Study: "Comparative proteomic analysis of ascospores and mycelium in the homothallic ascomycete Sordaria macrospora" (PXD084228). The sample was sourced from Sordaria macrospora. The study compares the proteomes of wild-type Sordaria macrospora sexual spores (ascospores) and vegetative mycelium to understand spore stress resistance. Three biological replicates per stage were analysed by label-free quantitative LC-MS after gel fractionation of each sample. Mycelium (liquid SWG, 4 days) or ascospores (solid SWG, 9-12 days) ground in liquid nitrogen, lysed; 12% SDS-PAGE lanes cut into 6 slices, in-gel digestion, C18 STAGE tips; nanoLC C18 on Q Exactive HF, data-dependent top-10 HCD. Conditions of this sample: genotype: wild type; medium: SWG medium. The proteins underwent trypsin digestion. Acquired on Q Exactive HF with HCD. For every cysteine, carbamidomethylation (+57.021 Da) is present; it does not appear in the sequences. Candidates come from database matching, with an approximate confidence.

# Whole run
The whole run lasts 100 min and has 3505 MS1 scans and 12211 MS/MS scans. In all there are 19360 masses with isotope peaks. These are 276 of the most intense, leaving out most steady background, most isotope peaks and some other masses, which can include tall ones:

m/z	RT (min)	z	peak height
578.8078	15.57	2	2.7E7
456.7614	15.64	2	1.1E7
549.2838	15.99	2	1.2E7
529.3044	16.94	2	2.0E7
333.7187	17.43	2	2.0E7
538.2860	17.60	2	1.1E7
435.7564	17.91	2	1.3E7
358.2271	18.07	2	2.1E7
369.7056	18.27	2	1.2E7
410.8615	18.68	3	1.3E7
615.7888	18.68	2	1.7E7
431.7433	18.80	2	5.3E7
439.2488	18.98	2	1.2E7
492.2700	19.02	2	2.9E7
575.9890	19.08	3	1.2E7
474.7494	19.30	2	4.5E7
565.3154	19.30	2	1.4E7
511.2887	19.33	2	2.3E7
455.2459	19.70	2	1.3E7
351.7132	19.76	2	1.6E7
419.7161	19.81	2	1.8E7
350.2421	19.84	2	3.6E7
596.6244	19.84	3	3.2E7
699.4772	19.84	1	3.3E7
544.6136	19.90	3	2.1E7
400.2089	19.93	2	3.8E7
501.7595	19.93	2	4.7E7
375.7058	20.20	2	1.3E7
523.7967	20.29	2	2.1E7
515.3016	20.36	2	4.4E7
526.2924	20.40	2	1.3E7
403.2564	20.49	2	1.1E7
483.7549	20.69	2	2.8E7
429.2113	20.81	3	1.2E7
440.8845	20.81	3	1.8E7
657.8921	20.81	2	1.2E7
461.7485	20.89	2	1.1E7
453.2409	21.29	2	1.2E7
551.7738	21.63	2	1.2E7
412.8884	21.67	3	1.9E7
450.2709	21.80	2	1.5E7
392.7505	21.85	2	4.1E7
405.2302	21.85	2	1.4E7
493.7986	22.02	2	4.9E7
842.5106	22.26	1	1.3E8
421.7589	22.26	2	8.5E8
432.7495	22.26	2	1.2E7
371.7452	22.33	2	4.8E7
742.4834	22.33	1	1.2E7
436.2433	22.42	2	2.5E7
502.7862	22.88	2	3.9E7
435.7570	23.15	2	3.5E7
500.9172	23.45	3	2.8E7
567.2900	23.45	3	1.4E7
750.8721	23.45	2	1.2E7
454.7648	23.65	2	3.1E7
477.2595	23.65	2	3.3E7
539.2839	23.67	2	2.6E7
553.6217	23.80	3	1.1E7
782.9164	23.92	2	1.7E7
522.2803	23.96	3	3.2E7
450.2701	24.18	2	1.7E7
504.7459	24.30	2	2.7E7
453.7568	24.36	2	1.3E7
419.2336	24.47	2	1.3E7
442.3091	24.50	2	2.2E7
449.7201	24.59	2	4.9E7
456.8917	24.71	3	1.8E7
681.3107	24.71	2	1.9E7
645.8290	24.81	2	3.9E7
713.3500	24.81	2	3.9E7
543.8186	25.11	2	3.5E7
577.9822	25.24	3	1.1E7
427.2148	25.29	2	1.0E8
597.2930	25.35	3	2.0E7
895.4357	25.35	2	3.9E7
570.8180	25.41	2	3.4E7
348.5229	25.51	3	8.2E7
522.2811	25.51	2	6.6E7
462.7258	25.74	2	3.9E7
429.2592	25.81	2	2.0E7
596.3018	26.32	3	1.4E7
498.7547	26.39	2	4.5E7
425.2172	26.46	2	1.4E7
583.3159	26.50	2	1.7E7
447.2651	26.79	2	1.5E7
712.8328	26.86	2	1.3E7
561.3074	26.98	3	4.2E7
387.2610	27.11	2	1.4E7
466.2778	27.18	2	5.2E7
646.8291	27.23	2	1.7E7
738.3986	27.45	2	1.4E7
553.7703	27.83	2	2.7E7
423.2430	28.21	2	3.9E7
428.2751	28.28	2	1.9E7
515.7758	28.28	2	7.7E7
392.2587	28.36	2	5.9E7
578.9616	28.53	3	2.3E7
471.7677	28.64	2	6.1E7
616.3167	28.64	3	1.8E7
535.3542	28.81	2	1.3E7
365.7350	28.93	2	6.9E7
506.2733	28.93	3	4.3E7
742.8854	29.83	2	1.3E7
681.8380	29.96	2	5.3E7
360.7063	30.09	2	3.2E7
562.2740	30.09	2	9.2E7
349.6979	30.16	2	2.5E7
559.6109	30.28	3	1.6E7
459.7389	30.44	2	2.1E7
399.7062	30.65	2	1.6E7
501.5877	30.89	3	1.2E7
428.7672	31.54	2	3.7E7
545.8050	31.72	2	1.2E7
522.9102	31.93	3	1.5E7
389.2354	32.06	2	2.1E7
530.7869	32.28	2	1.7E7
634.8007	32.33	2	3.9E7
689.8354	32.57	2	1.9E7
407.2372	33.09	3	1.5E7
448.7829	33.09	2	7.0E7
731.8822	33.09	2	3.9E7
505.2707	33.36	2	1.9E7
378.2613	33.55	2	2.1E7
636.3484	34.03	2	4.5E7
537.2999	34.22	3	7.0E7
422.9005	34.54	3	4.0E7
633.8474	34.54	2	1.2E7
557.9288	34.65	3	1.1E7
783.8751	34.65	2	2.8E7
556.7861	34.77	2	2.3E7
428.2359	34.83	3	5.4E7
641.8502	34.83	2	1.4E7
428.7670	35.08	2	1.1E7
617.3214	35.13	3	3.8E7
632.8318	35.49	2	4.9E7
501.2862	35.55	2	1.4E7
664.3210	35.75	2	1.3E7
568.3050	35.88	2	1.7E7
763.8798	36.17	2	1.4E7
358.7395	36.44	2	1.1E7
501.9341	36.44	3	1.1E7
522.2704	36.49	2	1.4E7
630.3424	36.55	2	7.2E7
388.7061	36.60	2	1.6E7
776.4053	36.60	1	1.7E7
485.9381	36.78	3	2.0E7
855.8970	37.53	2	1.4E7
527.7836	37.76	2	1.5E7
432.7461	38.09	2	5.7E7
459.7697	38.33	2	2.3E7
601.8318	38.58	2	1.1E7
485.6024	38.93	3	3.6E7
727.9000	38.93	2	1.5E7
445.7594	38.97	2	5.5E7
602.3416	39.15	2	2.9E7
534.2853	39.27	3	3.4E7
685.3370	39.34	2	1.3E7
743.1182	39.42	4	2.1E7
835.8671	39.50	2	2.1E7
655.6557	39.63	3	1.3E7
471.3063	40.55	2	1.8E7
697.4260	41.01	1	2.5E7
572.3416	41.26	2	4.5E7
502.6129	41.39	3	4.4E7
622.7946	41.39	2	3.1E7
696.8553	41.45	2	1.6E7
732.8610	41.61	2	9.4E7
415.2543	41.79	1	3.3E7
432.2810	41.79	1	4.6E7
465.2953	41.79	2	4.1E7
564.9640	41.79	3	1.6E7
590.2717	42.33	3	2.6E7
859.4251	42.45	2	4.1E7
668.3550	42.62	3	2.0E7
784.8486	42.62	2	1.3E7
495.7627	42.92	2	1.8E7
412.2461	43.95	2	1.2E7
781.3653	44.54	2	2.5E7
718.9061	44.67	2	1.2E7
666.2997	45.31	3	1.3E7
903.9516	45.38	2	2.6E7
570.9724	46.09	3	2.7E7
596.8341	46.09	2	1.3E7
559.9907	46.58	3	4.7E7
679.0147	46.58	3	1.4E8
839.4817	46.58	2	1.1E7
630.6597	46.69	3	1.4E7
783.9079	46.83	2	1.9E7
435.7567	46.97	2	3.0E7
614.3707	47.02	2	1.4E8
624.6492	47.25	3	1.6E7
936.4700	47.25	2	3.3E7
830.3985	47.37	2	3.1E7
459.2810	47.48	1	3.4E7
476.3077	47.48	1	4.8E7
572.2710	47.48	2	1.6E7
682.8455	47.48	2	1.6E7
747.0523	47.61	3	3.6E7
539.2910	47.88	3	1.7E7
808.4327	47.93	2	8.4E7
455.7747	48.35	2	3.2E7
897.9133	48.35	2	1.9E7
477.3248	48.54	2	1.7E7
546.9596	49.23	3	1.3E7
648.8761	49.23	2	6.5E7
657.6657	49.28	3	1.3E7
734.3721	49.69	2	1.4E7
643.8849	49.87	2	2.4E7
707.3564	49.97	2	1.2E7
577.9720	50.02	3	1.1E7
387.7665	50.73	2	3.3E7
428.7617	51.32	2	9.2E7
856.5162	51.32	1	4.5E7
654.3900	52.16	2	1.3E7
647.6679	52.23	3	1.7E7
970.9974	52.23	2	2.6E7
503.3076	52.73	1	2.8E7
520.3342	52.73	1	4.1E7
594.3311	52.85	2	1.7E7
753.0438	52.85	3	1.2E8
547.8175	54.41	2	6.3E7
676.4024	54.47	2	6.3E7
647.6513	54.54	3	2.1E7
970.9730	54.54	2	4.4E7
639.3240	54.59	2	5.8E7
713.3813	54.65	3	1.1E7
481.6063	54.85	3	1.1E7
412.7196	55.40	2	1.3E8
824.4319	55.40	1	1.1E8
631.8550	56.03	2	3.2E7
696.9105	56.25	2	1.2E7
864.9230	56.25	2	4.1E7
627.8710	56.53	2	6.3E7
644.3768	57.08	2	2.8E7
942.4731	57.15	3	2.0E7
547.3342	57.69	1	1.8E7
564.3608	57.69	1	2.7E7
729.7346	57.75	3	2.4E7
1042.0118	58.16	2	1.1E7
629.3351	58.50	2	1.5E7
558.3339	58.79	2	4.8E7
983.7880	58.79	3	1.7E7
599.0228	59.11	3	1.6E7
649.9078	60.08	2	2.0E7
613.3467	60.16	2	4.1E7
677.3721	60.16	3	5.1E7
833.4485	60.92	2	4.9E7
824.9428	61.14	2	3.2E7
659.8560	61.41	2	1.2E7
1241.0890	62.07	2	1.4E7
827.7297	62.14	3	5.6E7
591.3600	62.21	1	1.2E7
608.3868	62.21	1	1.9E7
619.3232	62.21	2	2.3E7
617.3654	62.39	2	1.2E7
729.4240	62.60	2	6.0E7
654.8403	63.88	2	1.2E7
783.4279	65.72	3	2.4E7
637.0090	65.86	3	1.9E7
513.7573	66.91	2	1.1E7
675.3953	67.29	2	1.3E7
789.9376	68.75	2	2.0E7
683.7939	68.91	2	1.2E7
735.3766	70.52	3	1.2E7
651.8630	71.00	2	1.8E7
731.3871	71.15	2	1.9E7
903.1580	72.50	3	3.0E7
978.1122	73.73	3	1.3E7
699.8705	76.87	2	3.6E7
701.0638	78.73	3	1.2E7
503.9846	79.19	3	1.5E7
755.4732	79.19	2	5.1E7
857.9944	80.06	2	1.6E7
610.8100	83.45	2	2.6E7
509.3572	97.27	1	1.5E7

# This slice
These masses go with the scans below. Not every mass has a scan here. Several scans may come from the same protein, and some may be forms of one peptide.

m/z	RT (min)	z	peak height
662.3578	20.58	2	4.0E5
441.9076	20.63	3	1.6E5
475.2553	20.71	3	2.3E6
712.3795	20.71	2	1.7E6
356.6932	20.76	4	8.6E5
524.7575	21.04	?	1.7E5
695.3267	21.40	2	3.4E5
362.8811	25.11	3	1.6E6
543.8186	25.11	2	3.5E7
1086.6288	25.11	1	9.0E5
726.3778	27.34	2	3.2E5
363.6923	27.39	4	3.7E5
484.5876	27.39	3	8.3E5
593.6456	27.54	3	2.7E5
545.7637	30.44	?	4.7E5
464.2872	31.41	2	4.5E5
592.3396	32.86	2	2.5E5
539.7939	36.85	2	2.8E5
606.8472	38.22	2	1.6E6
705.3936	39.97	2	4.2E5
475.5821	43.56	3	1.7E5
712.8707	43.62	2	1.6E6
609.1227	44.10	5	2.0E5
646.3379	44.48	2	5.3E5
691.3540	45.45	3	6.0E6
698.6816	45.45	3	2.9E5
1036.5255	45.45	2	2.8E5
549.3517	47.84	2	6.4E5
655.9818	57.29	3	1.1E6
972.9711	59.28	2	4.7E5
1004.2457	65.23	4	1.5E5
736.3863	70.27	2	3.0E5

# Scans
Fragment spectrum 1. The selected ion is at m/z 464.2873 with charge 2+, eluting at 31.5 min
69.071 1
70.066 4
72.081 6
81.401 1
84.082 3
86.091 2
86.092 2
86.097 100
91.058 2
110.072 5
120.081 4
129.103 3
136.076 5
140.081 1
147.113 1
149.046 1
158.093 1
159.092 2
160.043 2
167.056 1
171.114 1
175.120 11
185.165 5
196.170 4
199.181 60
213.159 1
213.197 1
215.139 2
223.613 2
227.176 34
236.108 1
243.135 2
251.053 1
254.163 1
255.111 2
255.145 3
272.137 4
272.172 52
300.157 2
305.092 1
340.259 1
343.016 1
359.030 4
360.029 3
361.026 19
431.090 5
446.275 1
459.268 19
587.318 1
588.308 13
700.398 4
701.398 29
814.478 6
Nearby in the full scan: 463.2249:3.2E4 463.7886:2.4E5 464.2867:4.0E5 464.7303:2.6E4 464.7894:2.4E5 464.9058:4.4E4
Proposed peptide: ILLEGINR - firm
Protein: Large ribosomal subunit protein uL6m (SMACR_00651, A0A8S8ZWN5)
Peak labels: 86.097: immonium L/I, 158.093: y1-NH3+, 171.114: int GI, 175.120: y1+, 199.181: a2+, 215.139: int LE-CO, 227.176: b2+, 243.135: int LE, 272.137: y2-NH3+, 300.157: int LEG, 340.259: b3+, 459.268: y4+, 588.308: y5+, 701.398: y6+, 814.478: y7+

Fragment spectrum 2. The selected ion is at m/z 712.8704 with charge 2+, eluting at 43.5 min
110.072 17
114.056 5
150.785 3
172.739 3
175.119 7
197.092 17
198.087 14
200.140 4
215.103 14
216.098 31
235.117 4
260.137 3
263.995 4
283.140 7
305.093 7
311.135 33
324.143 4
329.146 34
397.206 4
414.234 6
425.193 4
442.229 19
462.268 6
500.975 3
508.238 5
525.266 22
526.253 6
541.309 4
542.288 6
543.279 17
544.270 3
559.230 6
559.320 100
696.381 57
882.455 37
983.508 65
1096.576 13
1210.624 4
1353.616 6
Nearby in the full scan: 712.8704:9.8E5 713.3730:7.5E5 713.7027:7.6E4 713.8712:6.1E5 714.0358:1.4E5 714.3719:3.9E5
Proposed peptide: [Acetyl]-ATNITWHPSLSR - firm
Protein: Adenylyl-sulfate kinase (SMACR_08456, A0A8S8ZC33)
Peak labels: 110.072: immonium H, 114.056: b1+, 175.119: y1+, 197.092: b2-H2O+, 198.087: int TN-H2O, 215.103: b2+, 216.098: int TN, 235.117: int HP, 311.135: b3-H2O+, 324.143: int WH, 329.146: b3+, 414.234: a4+, 425.193: int TWH, 442.229: b4+, 462.268: y4+, 525.266: b5-H2O+, 526.253: b5-NH3+, 541.309: y5-H2O+, 542.288: y5-NH3+, 543.279: b5+, 559.320: y5+, 696.381: y6+, 882.455: y7+, 983.508: y8+, 1210.624: y10+

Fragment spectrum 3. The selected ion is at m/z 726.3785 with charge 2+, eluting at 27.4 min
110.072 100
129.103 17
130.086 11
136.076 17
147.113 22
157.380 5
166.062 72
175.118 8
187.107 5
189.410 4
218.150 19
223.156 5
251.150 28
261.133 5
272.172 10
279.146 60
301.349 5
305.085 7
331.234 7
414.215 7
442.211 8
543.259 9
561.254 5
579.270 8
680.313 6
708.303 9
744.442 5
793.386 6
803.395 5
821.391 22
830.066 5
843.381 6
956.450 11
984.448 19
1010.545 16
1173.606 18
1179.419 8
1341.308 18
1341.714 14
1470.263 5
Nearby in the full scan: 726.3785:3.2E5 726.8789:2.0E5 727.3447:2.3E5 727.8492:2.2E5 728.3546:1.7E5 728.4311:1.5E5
Proposed peptide: [Formyl]-HLYHELYHLAK - good
Protein: Ribosomal protein L19 (SMACR_12706, A0A8S8ZZE1)
Peak labels: 110.072: immonium H, 129.103: y1-H2O+, 130.086: y1-NH3+, 136.076: immonium Y, 147.113: y1+, 166.062: b1+, 218.150: y2+, 251.150: a2+, 261.133: b2-H2O+, 279.146: b2+, 331.234: y3+, 414.215: a3+, 442.211: b3+, 543.259: int LYHE, 561.254: b8++, 579.270: b4+, 680.313: a5+, 708.303: b5+, 744.442: y6+, 803.395: b6-H2O+, 821.391: b6+, 984.448: b7+, 1010.545: y8+, 1173.606: y9+

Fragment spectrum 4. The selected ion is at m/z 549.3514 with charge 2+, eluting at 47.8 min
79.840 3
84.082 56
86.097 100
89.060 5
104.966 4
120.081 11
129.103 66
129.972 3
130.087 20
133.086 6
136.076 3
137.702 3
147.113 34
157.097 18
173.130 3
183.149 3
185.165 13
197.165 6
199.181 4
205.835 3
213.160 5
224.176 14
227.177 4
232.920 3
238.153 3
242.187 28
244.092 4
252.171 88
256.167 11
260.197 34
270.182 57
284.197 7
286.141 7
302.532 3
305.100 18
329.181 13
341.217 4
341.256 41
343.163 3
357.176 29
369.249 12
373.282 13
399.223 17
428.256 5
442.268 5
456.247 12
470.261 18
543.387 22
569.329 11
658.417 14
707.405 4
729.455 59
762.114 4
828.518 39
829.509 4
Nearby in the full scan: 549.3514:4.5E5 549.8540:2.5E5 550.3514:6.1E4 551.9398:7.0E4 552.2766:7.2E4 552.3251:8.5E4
Proposed peptide: [Formyl]-KLVADGLIIK - fair / K[Formyl]LVADGLIIK - speculative
These differ only in where the modification sits.
Protein: Ribosomal protein L19 (SMACR_12706, A0A8S8ZZE1)
Peak labels (first sequence): 84.082: immonium K-NH3, 86.097: immonium L/I, 129.103: a1+, 130.087: y1-NH3+, 147.113: y1+, 157.097: b1+, 185.165: int LV-CO, 199.181: int LI-CO, 213.160: int LV, 227.177: int LI, 242.187: a2+, 244.092: int ADG, 252.171: b2-H2O+, 260.197: y2+, 270.182: b2+, 284.197: int LVA, 286.141: int VAD, 341.256: a3+, 343.163: int VADG, 357.176: int ADGL, 369.249: b3+, 373.282: y3+, 399.223: int LVAD, 543.387: y5+, 658.417: y6+, 707.405: b7-H2O+, 729.455: y7+, 828.518: y8+

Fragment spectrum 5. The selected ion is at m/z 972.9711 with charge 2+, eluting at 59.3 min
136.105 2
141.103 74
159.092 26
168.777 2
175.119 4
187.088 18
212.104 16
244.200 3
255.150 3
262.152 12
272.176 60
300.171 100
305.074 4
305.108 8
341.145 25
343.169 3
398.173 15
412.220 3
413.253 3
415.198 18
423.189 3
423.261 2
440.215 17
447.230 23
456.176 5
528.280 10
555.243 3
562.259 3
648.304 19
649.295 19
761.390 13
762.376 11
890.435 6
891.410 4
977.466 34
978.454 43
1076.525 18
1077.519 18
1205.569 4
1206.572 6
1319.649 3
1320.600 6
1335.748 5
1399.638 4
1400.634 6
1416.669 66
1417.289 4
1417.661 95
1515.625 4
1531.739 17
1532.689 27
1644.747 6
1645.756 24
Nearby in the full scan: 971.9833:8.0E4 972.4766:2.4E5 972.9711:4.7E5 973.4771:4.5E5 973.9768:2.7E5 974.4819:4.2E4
Proposed peptide: IWLDPNEVSEISN[Deamidated]ANSR - good / IWLDPNEVSEISNAN[Deamidated]SR - speculative
These differ only in where the modification sits.
Protein: Ribosomal protein L19 (SMACR_12706, A0A8S8ZZE1)
Peak labels (first sequence): 159.092: immonium W, 175.119: y1+, 212.104: int PN, 262.152: y2+, 272.176: a2+, 300.171: b2+, 341.145: int PNE, 413.253: b3+, 415.198: int WLD, 440.215: int LDPN, 447.230: y4+, 456.176: int DPNE, 528.280: b4+, 562.259: y5+, 649.295: y6+, 762.376: y7+, 891.410: y8+, 978.454: y9+, 1077.519: y10+, 1206.572: y11+, 1320.600: y12+, 1399.638: y13-H2O+, 1400.634: y13-NH3+, 1417.661: y13+, 1532.689: y14+, 1645.756: y15+

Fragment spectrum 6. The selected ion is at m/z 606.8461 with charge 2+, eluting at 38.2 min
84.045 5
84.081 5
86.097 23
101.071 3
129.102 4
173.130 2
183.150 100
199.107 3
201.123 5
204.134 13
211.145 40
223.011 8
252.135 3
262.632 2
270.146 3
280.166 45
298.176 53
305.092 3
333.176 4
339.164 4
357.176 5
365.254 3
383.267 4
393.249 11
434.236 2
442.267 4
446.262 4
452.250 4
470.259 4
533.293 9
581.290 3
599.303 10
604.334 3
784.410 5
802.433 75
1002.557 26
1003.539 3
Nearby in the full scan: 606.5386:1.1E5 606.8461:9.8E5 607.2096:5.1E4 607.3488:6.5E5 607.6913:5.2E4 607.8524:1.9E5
Proposed peptide: PISIPTASLEGK - firm
Protein: Putative tetrahydroxynaphthalene reductase (teh, A7DWM4)
Peak labels: 84.045: immonium E-H2O, 84.081: immonium K-NH3, 86.097: immonium L/I, 129.102: y1-H2O+, 173.130: int IS-CO, 183.150: a2+, 199.107: int PT, 201.123: int IS, 204.134: y2+, 211.145: b2+, 252.135: int PTA-H2O, 270.146: int PTA, 280.166: b3-H2O+, 298.176: b3+, 333.176: y3+, 357.176: int PTAS, 393.249: b4-H2O+, 446.262: y4+, 470.259: int PTASL, 533.293: y5+, 599.303: int PTASLE, 604.334: y6+, 802.433: y8+, 1002.557: y10+

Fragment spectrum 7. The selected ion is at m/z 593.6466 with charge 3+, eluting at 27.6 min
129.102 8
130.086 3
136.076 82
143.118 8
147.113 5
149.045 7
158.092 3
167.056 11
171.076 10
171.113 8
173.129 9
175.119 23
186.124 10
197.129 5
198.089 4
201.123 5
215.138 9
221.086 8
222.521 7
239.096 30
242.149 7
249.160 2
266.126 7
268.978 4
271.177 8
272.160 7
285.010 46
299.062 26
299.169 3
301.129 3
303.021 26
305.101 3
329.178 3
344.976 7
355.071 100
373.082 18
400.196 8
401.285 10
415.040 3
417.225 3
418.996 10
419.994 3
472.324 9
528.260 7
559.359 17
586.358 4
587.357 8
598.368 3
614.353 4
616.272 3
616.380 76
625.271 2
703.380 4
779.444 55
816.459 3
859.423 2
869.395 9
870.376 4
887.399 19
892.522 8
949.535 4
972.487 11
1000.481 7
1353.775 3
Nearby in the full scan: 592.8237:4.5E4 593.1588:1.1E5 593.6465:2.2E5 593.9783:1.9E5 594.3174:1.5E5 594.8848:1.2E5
Proposed peptide: VYHQSNTGLYGSALIR - firm
Protein: Large ribosomal subunit protein bL28m (SMACR_08141, A0A8S8ZI80)
Peak labels: 136.076: immonium Y, 143.118: int GL-CO, 158.092: y1-NH3+, 171.113: int GL, 175.119: y1+, 266.126: int HQ, 271.177: y2-NH3+, 272.160: int TGL, 301.129: int YH, 400.196: b3+, 401.285: y3+, 472.324: y4+, 528.260: b4+, 559.359: y5+, 598.368: y6-H2O+, 616.380: y6+, 779.444: y7+, 869.395: b8-H2O+, 870.376: b8-NH3+, 887.399: b8+, 892.522: y8+, 949.535: y9+, 972.487: a9+, 1000.481: b9+

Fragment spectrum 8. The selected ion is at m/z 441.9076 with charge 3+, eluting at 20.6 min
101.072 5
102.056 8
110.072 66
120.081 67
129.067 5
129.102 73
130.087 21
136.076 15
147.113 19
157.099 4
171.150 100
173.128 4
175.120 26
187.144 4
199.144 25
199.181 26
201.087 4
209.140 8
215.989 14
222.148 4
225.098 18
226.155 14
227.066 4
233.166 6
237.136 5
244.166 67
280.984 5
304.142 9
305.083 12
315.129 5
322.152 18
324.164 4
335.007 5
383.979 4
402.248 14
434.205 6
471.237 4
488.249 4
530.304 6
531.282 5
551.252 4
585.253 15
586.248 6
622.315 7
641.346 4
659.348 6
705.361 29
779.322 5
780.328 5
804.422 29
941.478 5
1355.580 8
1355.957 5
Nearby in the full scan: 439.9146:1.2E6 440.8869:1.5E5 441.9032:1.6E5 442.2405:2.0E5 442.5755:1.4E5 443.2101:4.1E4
Proposed peptide: VVPSHVAENFPK - firm
Protein: Large ribosomal subunit protein bL28m (SMACR_08141, A0A8S8ZI80)
Peak labels: 102.056: immonium E, 110.072: immonium H, 120.081: immonium F, 129.102: y1-H2O+, 130.087: y1-NH3+, 147.113: y1+, 171.150: a2+, 199.144: b2+, 201.087: int AE, 209.140: int HV-CO, 225.098: int SH, 226.155: y2-H2O+, 237.136: int HV, 244.166: y2+, 304.142: int PSH-H2O, 315.129: int AEN, 322.152: int PSH, 471.237: y8++, 488.249: y4-NH3+, 705.361: y6+, 804.422: y7+, 941.478: y8+

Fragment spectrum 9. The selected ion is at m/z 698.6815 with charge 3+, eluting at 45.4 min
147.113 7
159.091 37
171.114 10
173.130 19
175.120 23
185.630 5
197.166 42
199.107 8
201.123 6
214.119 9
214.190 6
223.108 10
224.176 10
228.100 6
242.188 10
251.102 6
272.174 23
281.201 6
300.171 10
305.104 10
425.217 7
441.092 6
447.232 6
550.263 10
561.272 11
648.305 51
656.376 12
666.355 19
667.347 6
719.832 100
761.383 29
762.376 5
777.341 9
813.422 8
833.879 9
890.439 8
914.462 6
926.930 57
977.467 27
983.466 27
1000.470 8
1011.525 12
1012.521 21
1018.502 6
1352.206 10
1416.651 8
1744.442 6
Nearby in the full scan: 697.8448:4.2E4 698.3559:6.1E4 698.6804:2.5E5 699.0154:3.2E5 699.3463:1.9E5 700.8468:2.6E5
Proposed peptide: KIWLDPNEVSEISNANSR plus a sodium ion in place of a proton (+21.982 Da), site not determined - good
Protein: Ribosomal protein L19 (SMACR_12706, A0A8S8ZZE1)
Peak labels: 159.091: immonium W, 173.130: int IS-CO, 175.120: y1+, 201.123: int IS, 214.190: a2+, 223.108: int E[Cation:Na]V-CO, 224.176: b2-H2O+, 242.188: b2+, 251.102: int E[Cation:Na]V, 272.174: int IW-CO, 300.171: int IW, 447.232: y4+, 561.272: y5+, 648.305: y6+, 656.376: b5+, 719.832: y13++, 761.383: y7+, 777.341: y14++, 833.879: y15++, 890.439: y8+, 926.930: y16++, 977.467: y9+, 983.466: y17++, 1000.470: b8-H2O+, 1018.502: b8+

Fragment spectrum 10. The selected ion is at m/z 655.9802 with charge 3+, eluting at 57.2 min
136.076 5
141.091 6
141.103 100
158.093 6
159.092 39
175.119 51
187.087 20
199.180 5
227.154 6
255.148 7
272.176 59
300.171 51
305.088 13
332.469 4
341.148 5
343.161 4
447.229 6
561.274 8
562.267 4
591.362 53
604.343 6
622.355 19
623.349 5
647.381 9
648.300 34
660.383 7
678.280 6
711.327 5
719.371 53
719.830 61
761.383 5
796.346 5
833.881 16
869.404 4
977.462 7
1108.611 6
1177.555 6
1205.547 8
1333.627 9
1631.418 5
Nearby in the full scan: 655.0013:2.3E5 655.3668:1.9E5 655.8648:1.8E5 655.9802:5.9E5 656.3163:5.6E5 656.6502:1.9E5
Relative to scan 9, the neutral mass is about 128.10 Da lighter. Shared peaks include that scan's y1+, y4+, y5+, y6+, y7+, y9+, y13++ and y15++.
Proposed peptide: IWLDPNEVSEISNANSR with a sodium ion in place of a proton (+21.982 Da); the site is not settled - good
Protein: Ribosomal protein L19 (SMACR_12706, A0A8S8ZZE1)
Peak labels: 158.093: y1-NH3+, 159.092: immonium W, 175.119: y1+, 272.176: a2+, 300.171: b2+, 447.229: y4+, 561.274: y5+, 648.300: y6+, 711.327: y13-NH3++, 719.830: y13++, 761.383: y7+, 833.881: y15++, 977.462: y9+, 1177.555: a10+, 1205.547: b10+

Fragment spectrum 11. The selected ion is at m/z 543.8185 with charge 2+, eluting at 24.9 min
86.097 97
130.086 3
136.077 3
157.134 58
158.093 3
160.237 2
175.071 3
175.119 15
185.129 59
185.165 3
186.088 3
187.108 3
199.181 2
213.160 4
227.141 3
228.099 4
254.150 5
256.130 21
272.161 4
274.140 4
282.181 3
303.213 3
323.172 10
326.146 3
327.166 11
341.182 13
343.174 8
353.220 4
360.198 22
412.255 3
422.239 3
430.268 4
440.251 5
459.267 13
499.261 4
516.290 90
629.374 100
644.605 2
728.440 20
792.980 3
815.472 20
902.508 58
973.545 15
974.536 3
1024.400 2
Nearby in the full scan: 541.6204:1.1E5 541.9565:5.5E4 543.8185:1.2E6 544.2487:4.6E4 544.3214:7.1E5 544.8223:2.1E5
Proposed peptide: LASSVLGVGQR - firm
Protein: Ribosomal protein L19 (SMACR_12706, A0A8S8ZZE1)
Peak labels: 86.097: immonium L/I, 157.134: a2+, 158.093: y1-NH3+, 175.071: int SS, 175.119: y1+, 185.129: b2+, 185.165: int VL-CO, 186.088: int GQ, 187.108: int SV, 213.160: int VL, 254.150: b3-H2O+, 256.130: int SSV-H2O, 272.161: b3+, 274.140: int SSV, 341.182: b4-H2O+, 343.174: y3-NH3+, 360.198: y3+, 440.251: b5-H2O+, 459.267: y4+, 499.261: y5-NH3+, 516.290: y5+, 629.374: y6+, 728.440: y7+, 815.472: y8+, 902.508: y9+, 973.545: y10+

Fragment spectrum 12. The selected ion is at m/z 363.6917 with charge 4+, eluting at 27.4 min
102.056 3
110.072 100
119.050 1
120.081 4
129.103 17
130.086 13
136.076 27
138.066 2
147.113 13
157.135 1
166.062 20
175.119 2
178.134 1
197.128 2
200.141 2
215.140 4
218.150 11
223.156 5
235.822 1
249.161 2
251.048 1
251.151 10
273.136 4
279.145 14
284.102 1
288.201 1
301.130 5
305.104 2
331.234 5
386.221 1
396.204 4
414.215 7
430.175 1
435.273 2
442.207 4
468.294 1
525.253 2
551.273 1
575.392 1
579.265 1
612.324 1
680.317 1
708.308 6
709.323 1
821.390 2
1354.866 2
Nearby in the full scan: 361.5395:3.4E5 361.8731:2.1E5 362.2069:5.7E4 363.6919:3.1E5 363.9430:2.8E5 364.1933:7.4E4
The same neutral mass as scan 3, in a different charge state and at about the same time. Recurring here: that scan's b2+, b3+, b4+, b5+, b6+, y1+, y2+ and y3+.
Proposed peptide: [Formyl]-HLYHELYHLAK - fair
Protein: Ribosomal protein L19 (SMACR_12706, A0A8S8ZZE1), if the peptide is right
Peak labels: 102.056: immonium E, 110.072: immonium H, 129.103: y1-H2O+, 130.086: y1-NH3+, 136.076: immonium Y, 138.066: a1+, 147.113: y1+, 166.062: b1+, 200.141: y2-H2O+, 218.150: y2+, 251.151: a2+, 273.136: int YH-CO, 279.145: b2+, 301.130: int YH, 331.234: y3+, 414.215: a3+, 430.175: int YHE, 442.207: b3+, 468.294: y4+, 551.273: a4+, 579.265: b4+, 680.317: a5+, 708.308: b5+, 821.390: b6+

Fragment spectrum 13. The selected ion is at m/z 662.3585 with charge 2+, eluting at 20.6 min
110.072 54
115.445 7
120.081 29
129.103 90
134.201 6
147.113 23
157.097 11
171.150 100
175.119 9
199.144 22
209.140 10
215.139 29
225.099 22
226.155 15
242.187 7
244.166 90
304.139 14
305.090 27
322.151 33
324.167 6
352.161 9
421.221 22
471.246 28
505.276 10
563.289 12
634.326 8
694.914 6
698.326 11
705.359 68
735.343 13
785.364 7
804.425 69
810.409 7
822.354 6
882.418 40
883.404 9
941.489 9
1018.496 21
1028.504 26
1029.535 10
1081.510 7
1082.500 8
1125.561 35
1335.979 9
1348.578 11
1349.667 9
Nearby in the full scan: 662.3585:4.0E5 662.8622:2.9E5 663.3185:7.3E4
Same neutral mass as scan 8, in a different charge state and at about the same time. The peaks in common include scan 8's b2+, y1+, y2+, y6+, y7+, y8+ and y8++.
Proposed peptide: VVPSHVAENFPK - firm
Protein: Large ribosomal subunit protein bL28m (SMACR_08141, A0A8S8ZI80)
Peak labels: 110.072: immonium H, 120.081: immonium F, 129.103: y1-H2O+, 147.113: y1+, 171.150: a2+, 199.144: b2+, 225.099: int SH, 226.155: y2-H2O+, 244.166: y2+, 304.139: int PSH-H2O, 322.151: int PSH, 324.167: int SHV, 421.221: int VPSH, 471.246: y8++, 505.276: y4+, 563.289: y10++, 634.326: y5+, 705.359: y6+, 804.425: y7+, 941.489: y8+, 1125.561: y10+

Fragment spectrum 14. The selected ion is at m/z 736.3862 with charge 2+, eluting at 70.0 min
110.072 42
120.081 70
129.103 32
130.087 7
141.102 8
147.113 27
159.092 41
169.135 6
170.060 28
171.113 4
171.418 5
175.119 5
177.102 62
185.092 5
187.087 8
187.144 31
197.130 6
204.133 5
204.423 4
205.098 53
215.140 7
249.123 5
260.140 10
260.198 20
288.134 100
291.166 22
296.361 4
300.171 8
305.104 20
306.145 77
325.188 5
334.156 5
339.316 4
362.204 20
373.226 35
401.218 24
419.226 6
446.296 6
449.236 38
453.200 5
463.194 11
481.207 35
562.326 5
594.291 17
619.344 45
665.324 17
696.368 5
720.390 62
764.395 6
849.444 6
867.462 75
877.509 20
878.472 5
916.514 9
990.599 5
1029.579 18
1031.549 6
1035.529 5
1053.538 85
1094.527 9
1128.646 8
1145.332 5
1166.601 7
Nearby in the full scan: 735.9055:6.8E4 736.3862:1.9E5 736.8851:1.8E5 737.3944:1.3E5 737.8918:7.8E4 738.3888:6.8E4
Proposed peptide: GFTIWFTGLSASGK - firm
Protein: Adenylyl-sulfate kinase (SMACR_08456, A0A8S8ZC33)
Peak labels: 120.081: immonium F, 129.103: y1-H2O+, 130.087: y1-NH3+, 147.113: y1+, 159.092: immonium W, 171.113: int GL, 177.102: a2+, 187.087: b2-H2O+, 187.144: int TI-CO, 197.130: int TI-H2O, 204.133: y2+, 205.098: b2+, 215.140: int TI, 249.123: int FT, 288.134: b3-H2O+, 291.166: y3+, 300.171: int IW, 306.145: b3+, 334.156: int WF, 362.204: y4+, 401.218: b4-H2O+, 419.226: b4+, 449.236: y5+, 562.326: y6+, 619.344: y7+, 720.390: y8+, 849.444: y9-H2O+, 867.462: y9+, 1035.529: y10-H2O+, 1053.538: y10+

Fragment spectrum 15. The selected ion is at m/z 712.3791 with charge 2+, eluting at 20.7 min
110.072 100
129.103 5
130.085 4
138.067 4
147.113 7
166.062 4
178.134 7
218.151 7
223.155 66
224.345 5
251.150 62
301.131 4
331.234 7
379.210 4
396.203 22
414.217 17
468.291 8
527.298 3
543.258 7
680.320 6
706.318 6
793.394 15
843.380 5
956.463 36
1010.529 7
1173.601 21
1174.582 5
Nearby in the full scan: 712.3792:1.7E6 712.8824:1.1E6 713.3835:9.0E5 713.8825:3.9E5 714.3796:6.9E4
Compared with scan 3, the neutral mass is about 28.00 Da lighter. Recurring here: scan 3's y1+, y2+, y3+, y8+ and y9+. Moved by the same mass: that scan's b2+ to 251.150, b3+ to 414.217, b5+ to 680.320, b6+ to 793.394, b7+ to 956.463.
Proposed peptide: HLYHELYHLAK - firm
Protein: Ribosomal protein L19 (SMACR_12706, A0A8S8ZZE1)
Peak labels: 110.072: immonium H, 129.103: y1-H2O+, 130.085: y1-NH3+, 147.113: y1+, 218.151: y2+, 223.155: a2+, 251.150: b2+, 301.131: int YH, 331.234: y3+, 396.203: b3-H2O+, 414.217: b3+, 468.291: y4+, 527.298: int LYHL, 543.258: int LYHE, 680.320: b5+, 793.394: b6+, 956.463: b7+, 1010.529: y8+, 1173.601: y9+

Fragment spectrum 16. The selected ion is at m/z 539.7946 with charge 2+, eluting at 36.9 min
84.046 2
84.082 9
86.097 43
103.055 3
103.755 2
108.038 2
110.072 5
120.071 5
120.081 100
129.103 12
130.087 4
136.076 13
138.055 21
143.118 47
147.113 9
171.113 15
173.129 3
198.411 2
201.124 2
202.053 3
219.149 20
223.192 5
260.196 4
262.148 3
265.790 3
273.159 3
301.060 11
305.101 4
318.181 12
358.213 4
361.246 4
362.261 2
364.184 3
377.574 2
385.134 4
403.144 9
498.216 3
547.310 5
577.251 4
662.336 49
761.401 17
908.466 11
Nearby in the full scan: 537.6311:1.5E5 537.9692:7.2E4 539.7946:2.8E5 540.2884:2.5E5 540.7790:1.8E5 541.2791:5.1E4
Proposed peptide: GIFVN[Deamidated]GETIK - firm
Protein: Large ribosomal subunit protein uL6m (SMACR_00651, A0A8S8ZWN5)
Peak labels: 84.046: immonium E-H2O, 84.082: immonium K-NH3, 86.097: immonium L/I, 120.081: immonium F, 129.103: y1-H2O+, 130.087: y1-NH3+, 143.118: a2+, 147.113: y1+, 171.113: b2+, 260.196: y2+, 318.181: b3+, 361.246: y3+, 403.144: int N[Deamidated]GET, 547.310: y5+, 662.336: y6+, 761.401: y7+, 908.466: y8+

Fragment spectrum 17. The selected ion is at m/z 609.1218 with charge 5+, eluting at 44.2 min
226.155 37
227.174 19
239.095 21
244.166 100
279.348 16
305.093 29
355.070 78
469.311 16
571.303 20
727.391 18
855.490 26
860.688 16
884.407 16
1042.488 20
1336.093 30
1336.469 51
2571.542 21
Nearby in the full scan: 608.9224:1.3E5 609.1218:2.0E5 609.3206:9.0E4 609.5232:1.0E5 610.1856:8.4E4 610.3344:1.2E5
Proposed peptide: IINDEKAELEIGQEEDLFVKEEPKPK as its M+1 isotope - tentative / IIN[Deamidated]DEKAELEIGQEEDLFVKEEPKPK - speculative
The extra dalton could be deamidation or an isotope peak.
Protein: Large ribosomal subunit protein bL28m (SMACR_08141, A0A8S8ZI80), if the peptide is right
Peak labels (first sequence): 226.155: y2-H2O+, 227.174: b2+, 244.166: y2+, 469.311: y4+, 727.391: y6+, 855.490: y7+

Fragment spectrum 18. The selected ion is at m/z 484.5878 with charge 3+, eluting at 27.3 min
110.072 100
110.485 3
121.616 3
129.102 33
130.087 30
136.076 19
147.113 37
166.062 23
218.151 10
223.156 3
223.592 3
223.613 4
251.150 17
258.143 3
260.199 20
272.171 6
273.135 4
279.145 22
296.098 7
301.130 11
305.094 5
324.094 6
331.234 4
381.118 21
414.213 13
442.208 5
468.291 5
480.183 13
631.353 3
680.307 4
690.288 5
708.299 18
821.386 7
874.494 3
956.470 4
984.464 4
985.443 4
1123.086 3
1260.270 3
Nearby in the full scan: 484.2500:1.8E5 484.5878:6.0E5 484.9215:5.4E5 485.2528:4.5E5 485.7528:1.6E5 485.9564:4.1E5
Same neutral mass as scan 3, in a different charge state and at about the same time. The peaks in common include scan 3's b2+, b3+, b5+, b6+, b7+, y1+, y2+ and y3+.
Proposed peptide: [Formyl]-HLYHELYHLAK - good
Protein: Ribosomal protein L19 (SMACR_12706, A0A8S8ZZE1)
Peak labels: 110.072: immonium H, 129.102: y1-H2O+, 130.087: y1-NH3+, 136.076: immonium Y, 147.113: y1+, 166.062: b1+, 218.151: y2+, 251.150: a2+, 273.135: int YH-CO, 279.145: b2+, 301.130: int YH, 331.234: y3+, 414.213: a3+, 442.208: b3+, 468.291: y4+, 631.353: y5+, 690.288: b5-H2O+, 708.299: b5+, 821.386: b6+, 984.464: b7+

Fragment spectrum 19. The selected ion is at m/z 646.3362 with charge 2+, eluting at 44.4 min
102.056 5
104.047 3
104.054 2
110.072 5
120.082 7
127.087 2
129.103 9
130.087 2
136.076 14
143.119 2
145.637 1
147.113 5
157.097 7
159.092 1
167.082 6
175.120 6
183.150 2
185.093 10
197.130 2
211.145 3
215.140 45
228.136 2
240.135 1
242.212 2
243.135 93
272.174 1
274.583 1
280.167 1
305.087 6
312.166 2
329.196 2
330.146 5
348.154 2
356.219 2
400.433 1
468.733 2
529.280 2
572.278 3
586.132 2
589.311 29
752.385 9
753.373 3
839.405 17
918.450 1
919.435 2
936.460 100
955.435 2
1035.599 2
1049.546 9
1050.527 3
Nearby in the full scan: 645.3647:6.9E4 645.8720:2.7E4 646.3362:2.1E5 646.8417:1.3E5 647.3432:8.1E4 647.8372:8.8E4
Proposed peptide: IEIPSYPYGPR - firm
Protein: Large ribosomal subunit protein bL28m (SMACR_08141, A0A8S8ZI80)
Peak labels: 102.056: immonium E, 136.076: immonium Y, 157.097: int PS-CO, 167.082: int PS-H2O, 175.120: y1+, 183.150: int IP-CO, 185.093: int PS, 211.145: int IP, 215.140: a2+, 243.135: b2+, 272.174: y2+, 312.166: y3-NH3+, 329.196: y3+, 330.146: int PSY-H2O, 348.154: int PSY, 356.219: b3+, 468.733: y8++, 589.311: y5+, 839.405: y7+, 918.450: y8-H2O+, 919.435: y8-NH3+, 936.460: y8+, 1049.546: y9+

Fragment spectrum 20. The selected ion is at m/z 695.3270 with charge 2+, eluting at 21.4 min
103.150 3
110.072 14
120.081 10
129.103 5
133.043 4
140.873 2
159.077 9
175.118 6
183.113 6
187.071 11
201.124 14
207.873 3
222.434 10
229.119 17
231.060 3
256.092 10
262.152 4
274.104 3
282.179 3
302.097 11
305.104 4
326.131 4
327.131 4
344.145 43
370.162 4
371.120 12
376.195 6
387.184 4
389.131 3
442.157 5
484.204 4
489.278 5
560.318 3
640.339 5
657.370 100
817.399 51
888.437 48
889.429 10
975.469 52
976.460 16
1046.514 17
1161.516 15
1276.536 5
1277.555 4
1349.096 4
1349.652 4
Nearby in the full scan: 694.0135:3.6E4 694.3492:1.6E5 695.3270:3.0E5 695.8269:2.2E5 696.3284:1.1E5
Proposed peptide: LDDASACPALNSR - firm
Protein: Uncharacterized protein (SMACR_03617, A0A8S8ZZ68)
Peak labels: 133.043: immonium C(cam), 159.077: int AS, 175.118: y1+, 187.071: int DA, 201.124: a2+, 229.119: b2+, 231.060: int DD, 256.092: int DAS-H2O, 262.152: y2+, 274.104: int DAS, 282.179: int PAL, 302.097: int DDA, 326.131: b3-H2O+, 344.145: b3+, 376.195: y3+, 389.131: int DDAS, 484.204: b5-H2O+, 489.278: y4+, 560.318: y5+, 640.339: y6-NH3+, 657.370: y6+, 817.399: y7+, 888.437: y8+, 975.469: y9+, 1046.514: y10+

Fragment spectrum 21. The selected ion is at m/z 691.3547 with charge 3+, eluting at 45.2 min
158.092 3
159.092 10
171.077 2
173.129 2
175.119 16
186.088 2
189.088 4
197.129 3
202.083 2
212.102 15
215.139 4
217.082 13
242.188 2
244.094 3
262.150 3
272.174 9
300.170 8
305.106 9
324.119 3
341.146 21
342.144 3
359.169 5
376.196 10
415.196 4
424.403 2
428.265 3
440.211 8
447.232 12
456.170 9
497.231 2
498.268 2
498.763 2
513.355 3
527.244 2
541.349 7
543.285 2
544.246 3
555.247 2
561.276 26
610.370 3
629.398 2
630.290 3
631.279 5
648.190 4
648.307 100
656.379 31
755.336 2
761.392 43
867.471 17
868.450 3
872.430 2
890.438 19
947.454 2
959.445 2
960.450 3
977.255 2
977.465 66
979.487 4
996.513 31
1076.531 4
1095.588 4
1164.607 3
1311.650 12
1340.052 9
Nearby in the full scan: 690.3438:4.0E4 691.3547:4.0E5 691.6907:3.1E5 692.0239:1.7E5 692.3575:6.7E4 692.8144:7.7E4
Compared with scan 9, this peptide measures about 21.98 Da lighter. Recurring here: that scan's b5+, y1+, y4+, y5+, y6+, y7+, y8+ and y9+. Moved by the same mass: that scan's b8+ to 996.513.
Proposed peptide: KIWLDPNEVSEISNANSR - firm
Protein: Ribosomal protein L19 (SMACR_12706, A0A8S8ZZE1)
Peak labels: 158.092: y1-NH3+, 159.092: immonium W, 175.119: y1+, 186.088: int NA, 189.088: int SE-CO, 202.083: int SN, 212.102: int PN, 217.082: int SE, 242.188: b2+, 244.094: int NE, 262.150: y2+, 272.174: int IW-CO, 300.170: int IW, 341.146: int PNE, 359.169: y3-NH3+, 376.196: y3+, 415.196: int WLD, 428.265: b3+, 440.211: int LDPN, 447.232: y4+, 456.170: int DPNE, 498.763: b8++, 513.355: a4+, 527.244: int PNEVS, 541.349: b4+, 544.246: y5-NH3+, 561.276: y5+, 630.290: y6-H2O+, 631.279: y6-NH3+, 648.307: y6+, 656.379: b5+, 761.392: y7+, 867.471: b7+, 872.430: y8-H2O+, 890.438: y8+, 959.445: y9-H2O+, 960.450: y9-NH3+, 977.465: y9+, 979.487: b8-NH3+, 996.513: b8+, 1076.531: y10+, 1095.588: b9+, 1164.607: b10-H2O+, 1311.650: b11+

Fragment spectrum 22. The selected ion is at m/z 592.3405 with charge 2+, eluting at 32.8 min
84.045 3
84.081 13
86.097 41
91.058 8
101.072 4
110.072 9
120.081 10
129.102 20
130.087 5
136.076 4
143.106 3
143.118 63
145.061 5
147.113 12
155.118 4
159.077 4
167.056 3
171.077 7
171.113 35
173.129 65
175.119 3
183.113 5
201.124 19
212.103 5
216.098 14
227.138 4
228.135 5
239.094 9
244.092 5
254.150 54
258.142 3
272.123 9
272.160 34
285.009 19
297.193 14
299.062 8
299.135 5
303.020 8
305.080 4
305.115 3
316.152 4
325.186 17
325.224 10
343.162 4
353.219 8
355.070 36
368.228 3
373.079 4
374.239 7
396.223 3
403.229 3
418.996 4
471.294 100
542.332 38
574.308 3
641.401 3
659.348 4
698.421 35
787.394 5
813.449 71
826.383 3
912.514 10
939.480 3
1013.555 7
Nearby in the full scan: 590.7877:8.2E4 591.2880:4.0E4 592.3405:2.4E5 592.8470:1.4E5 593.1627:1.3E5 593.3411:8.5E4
Proposed peptide: GITVN[Deamidated]GVAPGGIK - firm
Protein: Putative tetrahydroxynaphthalene reductase (teh, A7DWM4)
Peak labels: 84.081: immonium K-NH3, 86.097: immonium L/I, 129.102: y1-H2O+, 130.087: y1-NH3+, 143.118: a2+, 147.113: y1+, 171.113: b2+, 173.129: int TV-CO, 183.113: int TV-H2O, 201.124: int TV, 212.103: int PGG, 228.135: int GVA, 254.150: b3-H2O+, 272.123: int VN[Deamidated]G, 272.160: b3+, 316.152: int TVN[Deamidated], 325.186: int GVAP, 343.162: int N[Deamidated]GVA, 353.219: b4-H2O+, 374.239: y4+, 471.294: y5+, 542.332: y6+, 641.401: y7+, 698.421: y8+, 813.449: y9+, 912.514: y10+, 1013.555: y11+

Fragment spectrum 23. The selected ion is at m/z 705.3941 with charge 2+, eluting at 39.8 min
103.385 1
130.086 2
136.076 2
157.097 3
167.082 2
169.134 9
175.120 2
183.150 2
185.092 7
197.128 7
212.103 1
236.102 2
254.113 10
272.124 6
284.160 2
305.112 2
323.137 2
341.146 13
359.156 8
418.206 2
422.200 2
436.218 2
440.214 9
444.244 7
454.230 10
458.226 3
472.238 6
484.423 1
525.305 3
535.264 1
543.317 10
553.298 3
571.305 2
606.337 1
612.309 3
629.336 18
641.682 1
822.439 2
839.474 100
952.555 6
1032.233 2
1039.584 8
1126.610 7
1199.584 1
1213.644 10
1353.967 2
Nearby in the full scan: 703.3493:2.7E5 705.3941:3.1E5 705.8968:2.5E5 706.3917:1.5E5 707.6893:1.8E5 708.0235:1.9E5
Proposed peptide: VPSSSIPIPNVSGR - firm
Protein: Large ribosomal subunit protein bL28m (SMACR_08141, A0A8S8ZI80)
Peak labels: 157.097: int PS-CO, 167.082: int PS-H2O, 169.134: a2+, 175.120: y1+, 185.092: int PS, 197.128: b2+, 212.103: int PN, 254.113: int PSS-H2O, 272.124: int PSS, 284.160: b3+, 359.156: int PSSS, 440.214: b5-H2O+, 458.226: b5+, 472.238: int PSSSI, 553.298: b6-H2O+, 571.305: b6+, 612.309: y6-NH3+, 629.336: y6+, 822.439: y8-NH3+, 839.474: y8+, 952.555: y9+, 1039.584: y10+, 1126.610: y11+, 1213.644: y12+

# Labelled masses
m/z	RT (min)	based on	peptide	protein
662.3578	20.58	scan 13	VVPSHVAENFPK	Large ribosomal subunit protein bL28m (A0A8S8ZI80)
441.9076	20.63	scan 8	VVPSHVAENFPK	Large ribosomal subunit protein bL28m (A0A8S8ZI80)
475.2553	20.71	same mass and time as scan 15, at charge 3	HLYHELYHLAK	Ribosomal protein L19 (A0A8S8ZZE1)
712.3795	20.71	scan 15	HLYHELYHLAK	Ribosomal protein L19 (A0A8S8ZZE1)
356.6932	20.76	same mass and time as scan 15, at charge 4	HLYHELYHLAK	Ribosomal protein L19 (A0A8S8ZZE1)
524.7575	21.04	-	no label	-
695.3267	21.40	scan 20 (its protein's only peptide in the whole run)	LDDASACPALNSR	Uncharacterized protein (A0A8S8ZZ68) (rests on one peptide)
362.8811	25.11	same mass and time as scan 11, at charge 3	LASSVLGVGQR	Ribosomal protein L19 (A0A8S8ZZE1)
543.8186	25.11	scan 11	LASSVLGVGQR	Ribosomal protein L19 (A0A8S8ZZE1)
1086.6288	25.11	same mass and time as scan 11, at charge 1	LASSVLGVGQR	Ribosomal protein L19 (A0A8S8ZZE1)
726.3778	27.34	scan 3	[Formyl]-HLYHELYHLAK	Ribosomal protein L19 (A0A8S8ZZE1)
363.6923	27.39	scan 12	[Formyl]-HLYHELYHLAK (uncertain)	Ribosomal protein L19 (A0A8S8ZZE1), if the peptide is right
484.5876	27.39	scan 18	[Formyl]-HLYHELYHLAK	Ribosomal protein L19 (A0A8S8ZZE1)
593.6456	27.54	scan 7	VYHQSNTGLYGSALIR	Large ribosomal subunit protein bL28m (A0A8S8ZI80)
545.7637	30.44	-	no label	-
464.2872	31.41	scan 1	ILLEGINR	Large ribosomal subunit protein uL6m (A0A8S8ZWN5)
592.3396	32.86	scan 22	GITVN[Deamidated]GVAPGGIK	teh
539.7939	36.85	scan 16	GIFVN[Deamidated]GETIK	Large ribosomal subunit protein uL6m (A0A8S8ZWN5)
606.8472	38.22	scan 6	PISIPTASLEGK	teh
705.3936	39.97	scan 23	VPSSSIPIPNVSGR	Large ribosomal subunit protein bL28m (A0A8S8ZI80)
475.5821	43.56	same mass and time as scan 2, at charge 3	[Acetyl]-ATNITWHPSLSR	Adenylyl-sulfate kinase (A0A8S8ZC33)
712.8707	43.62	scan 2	[Acetyl]-ATNITWHPSLSR	Adenylyl-sulfate kinase (A0A8S8ZC33)
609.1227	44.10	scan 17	IINDEKAELEIGQEEDLFVKEEPKPK as its M+1 isotope (uncertain)	Large ribosomal subunit protein bL28m (A0A8S8ZI80), if the peptide is right
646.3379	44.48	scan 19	IEIPSYPYGPR	Large ribosomal subunit protein bL28m (A0A8S8ZI80)
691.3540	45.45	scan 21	KIWLDPNEVSEISNANSR	Ribosomal protein L19 (A0A8S8ZZE1)
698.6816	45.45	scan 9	KIWLDPNEVSEISNANSR and a sodium ion in place of a proton (+21.982 Da), position not fixed by the fragments	Ribosomal protein L19 (A0A8S8ZZE1)
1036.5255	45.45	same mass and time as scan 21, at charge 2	KIWLDPNEVSEISNANSR	Ribosomal protein L19 (A0A8S8ZZE1)
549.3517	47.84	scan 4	[Formyl]-KLVADGLIIK (site uncertain)	Ribosomal protein L19 (A0A8S8ZZE1)
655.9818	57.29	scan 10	IWLDPNEVSEISNANSR with a sodium ion in place of a proton (+21.982 Da) (unlocalised)	Ribosomal protein L19 (A0A8S8ZZE1)
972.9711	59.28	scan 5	IWLDPNEVSEISN[Deamidated]ANSR (site uncertain)	Ribosomal protein L19 (A0A8S8ZZE1)
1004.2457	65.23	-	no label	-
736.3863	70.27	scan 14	GFTIWFTGLSASGK	Adenylyl-sulfate kinase (A0A8S8ZC33)

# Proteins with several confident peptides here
- Scans 1 and 16: 2 peptides of Large ribosomal subunit protein uL6m (SMACR_00651, A0A8S8ZWN5). These scans cover residues 210-217 and 240-249 of its 256 residues.
- Scans 2 and 14: 2 peptides of Adenylyl-sulfate kinase (SMACR_08456, A0A8S8ZC33). These scans cover residues 2-13 and 24-37 of its 211 residues.
- Scans 3, 4, 5, 9, 10, 11, 15, 18 and 21: 5 peptides of Ribosomal protein L19 (SMACR_12706, A0A8S8ZZE1). These scans cover residues 10-38, 43-52 and 118-128 of its 192 residues. Scan 12 may belong here too.
- Scans 6 and 22: 2 peptides of Putative tetrahydroxynaphthalene reductase (teh, A7DWM4). These scans cover residues 2-13 and 185-197 of its 268 residues.
- Scans 7, 8, 13, 19 and 23: 4 peptides of Large ribosomal subunit protein bL28m (SMACR_08141, A0A8S8ZI80). These scans cover residues 38-51, 58-80 and 82-97 of its 266 residues. Scan 17 may belong here too.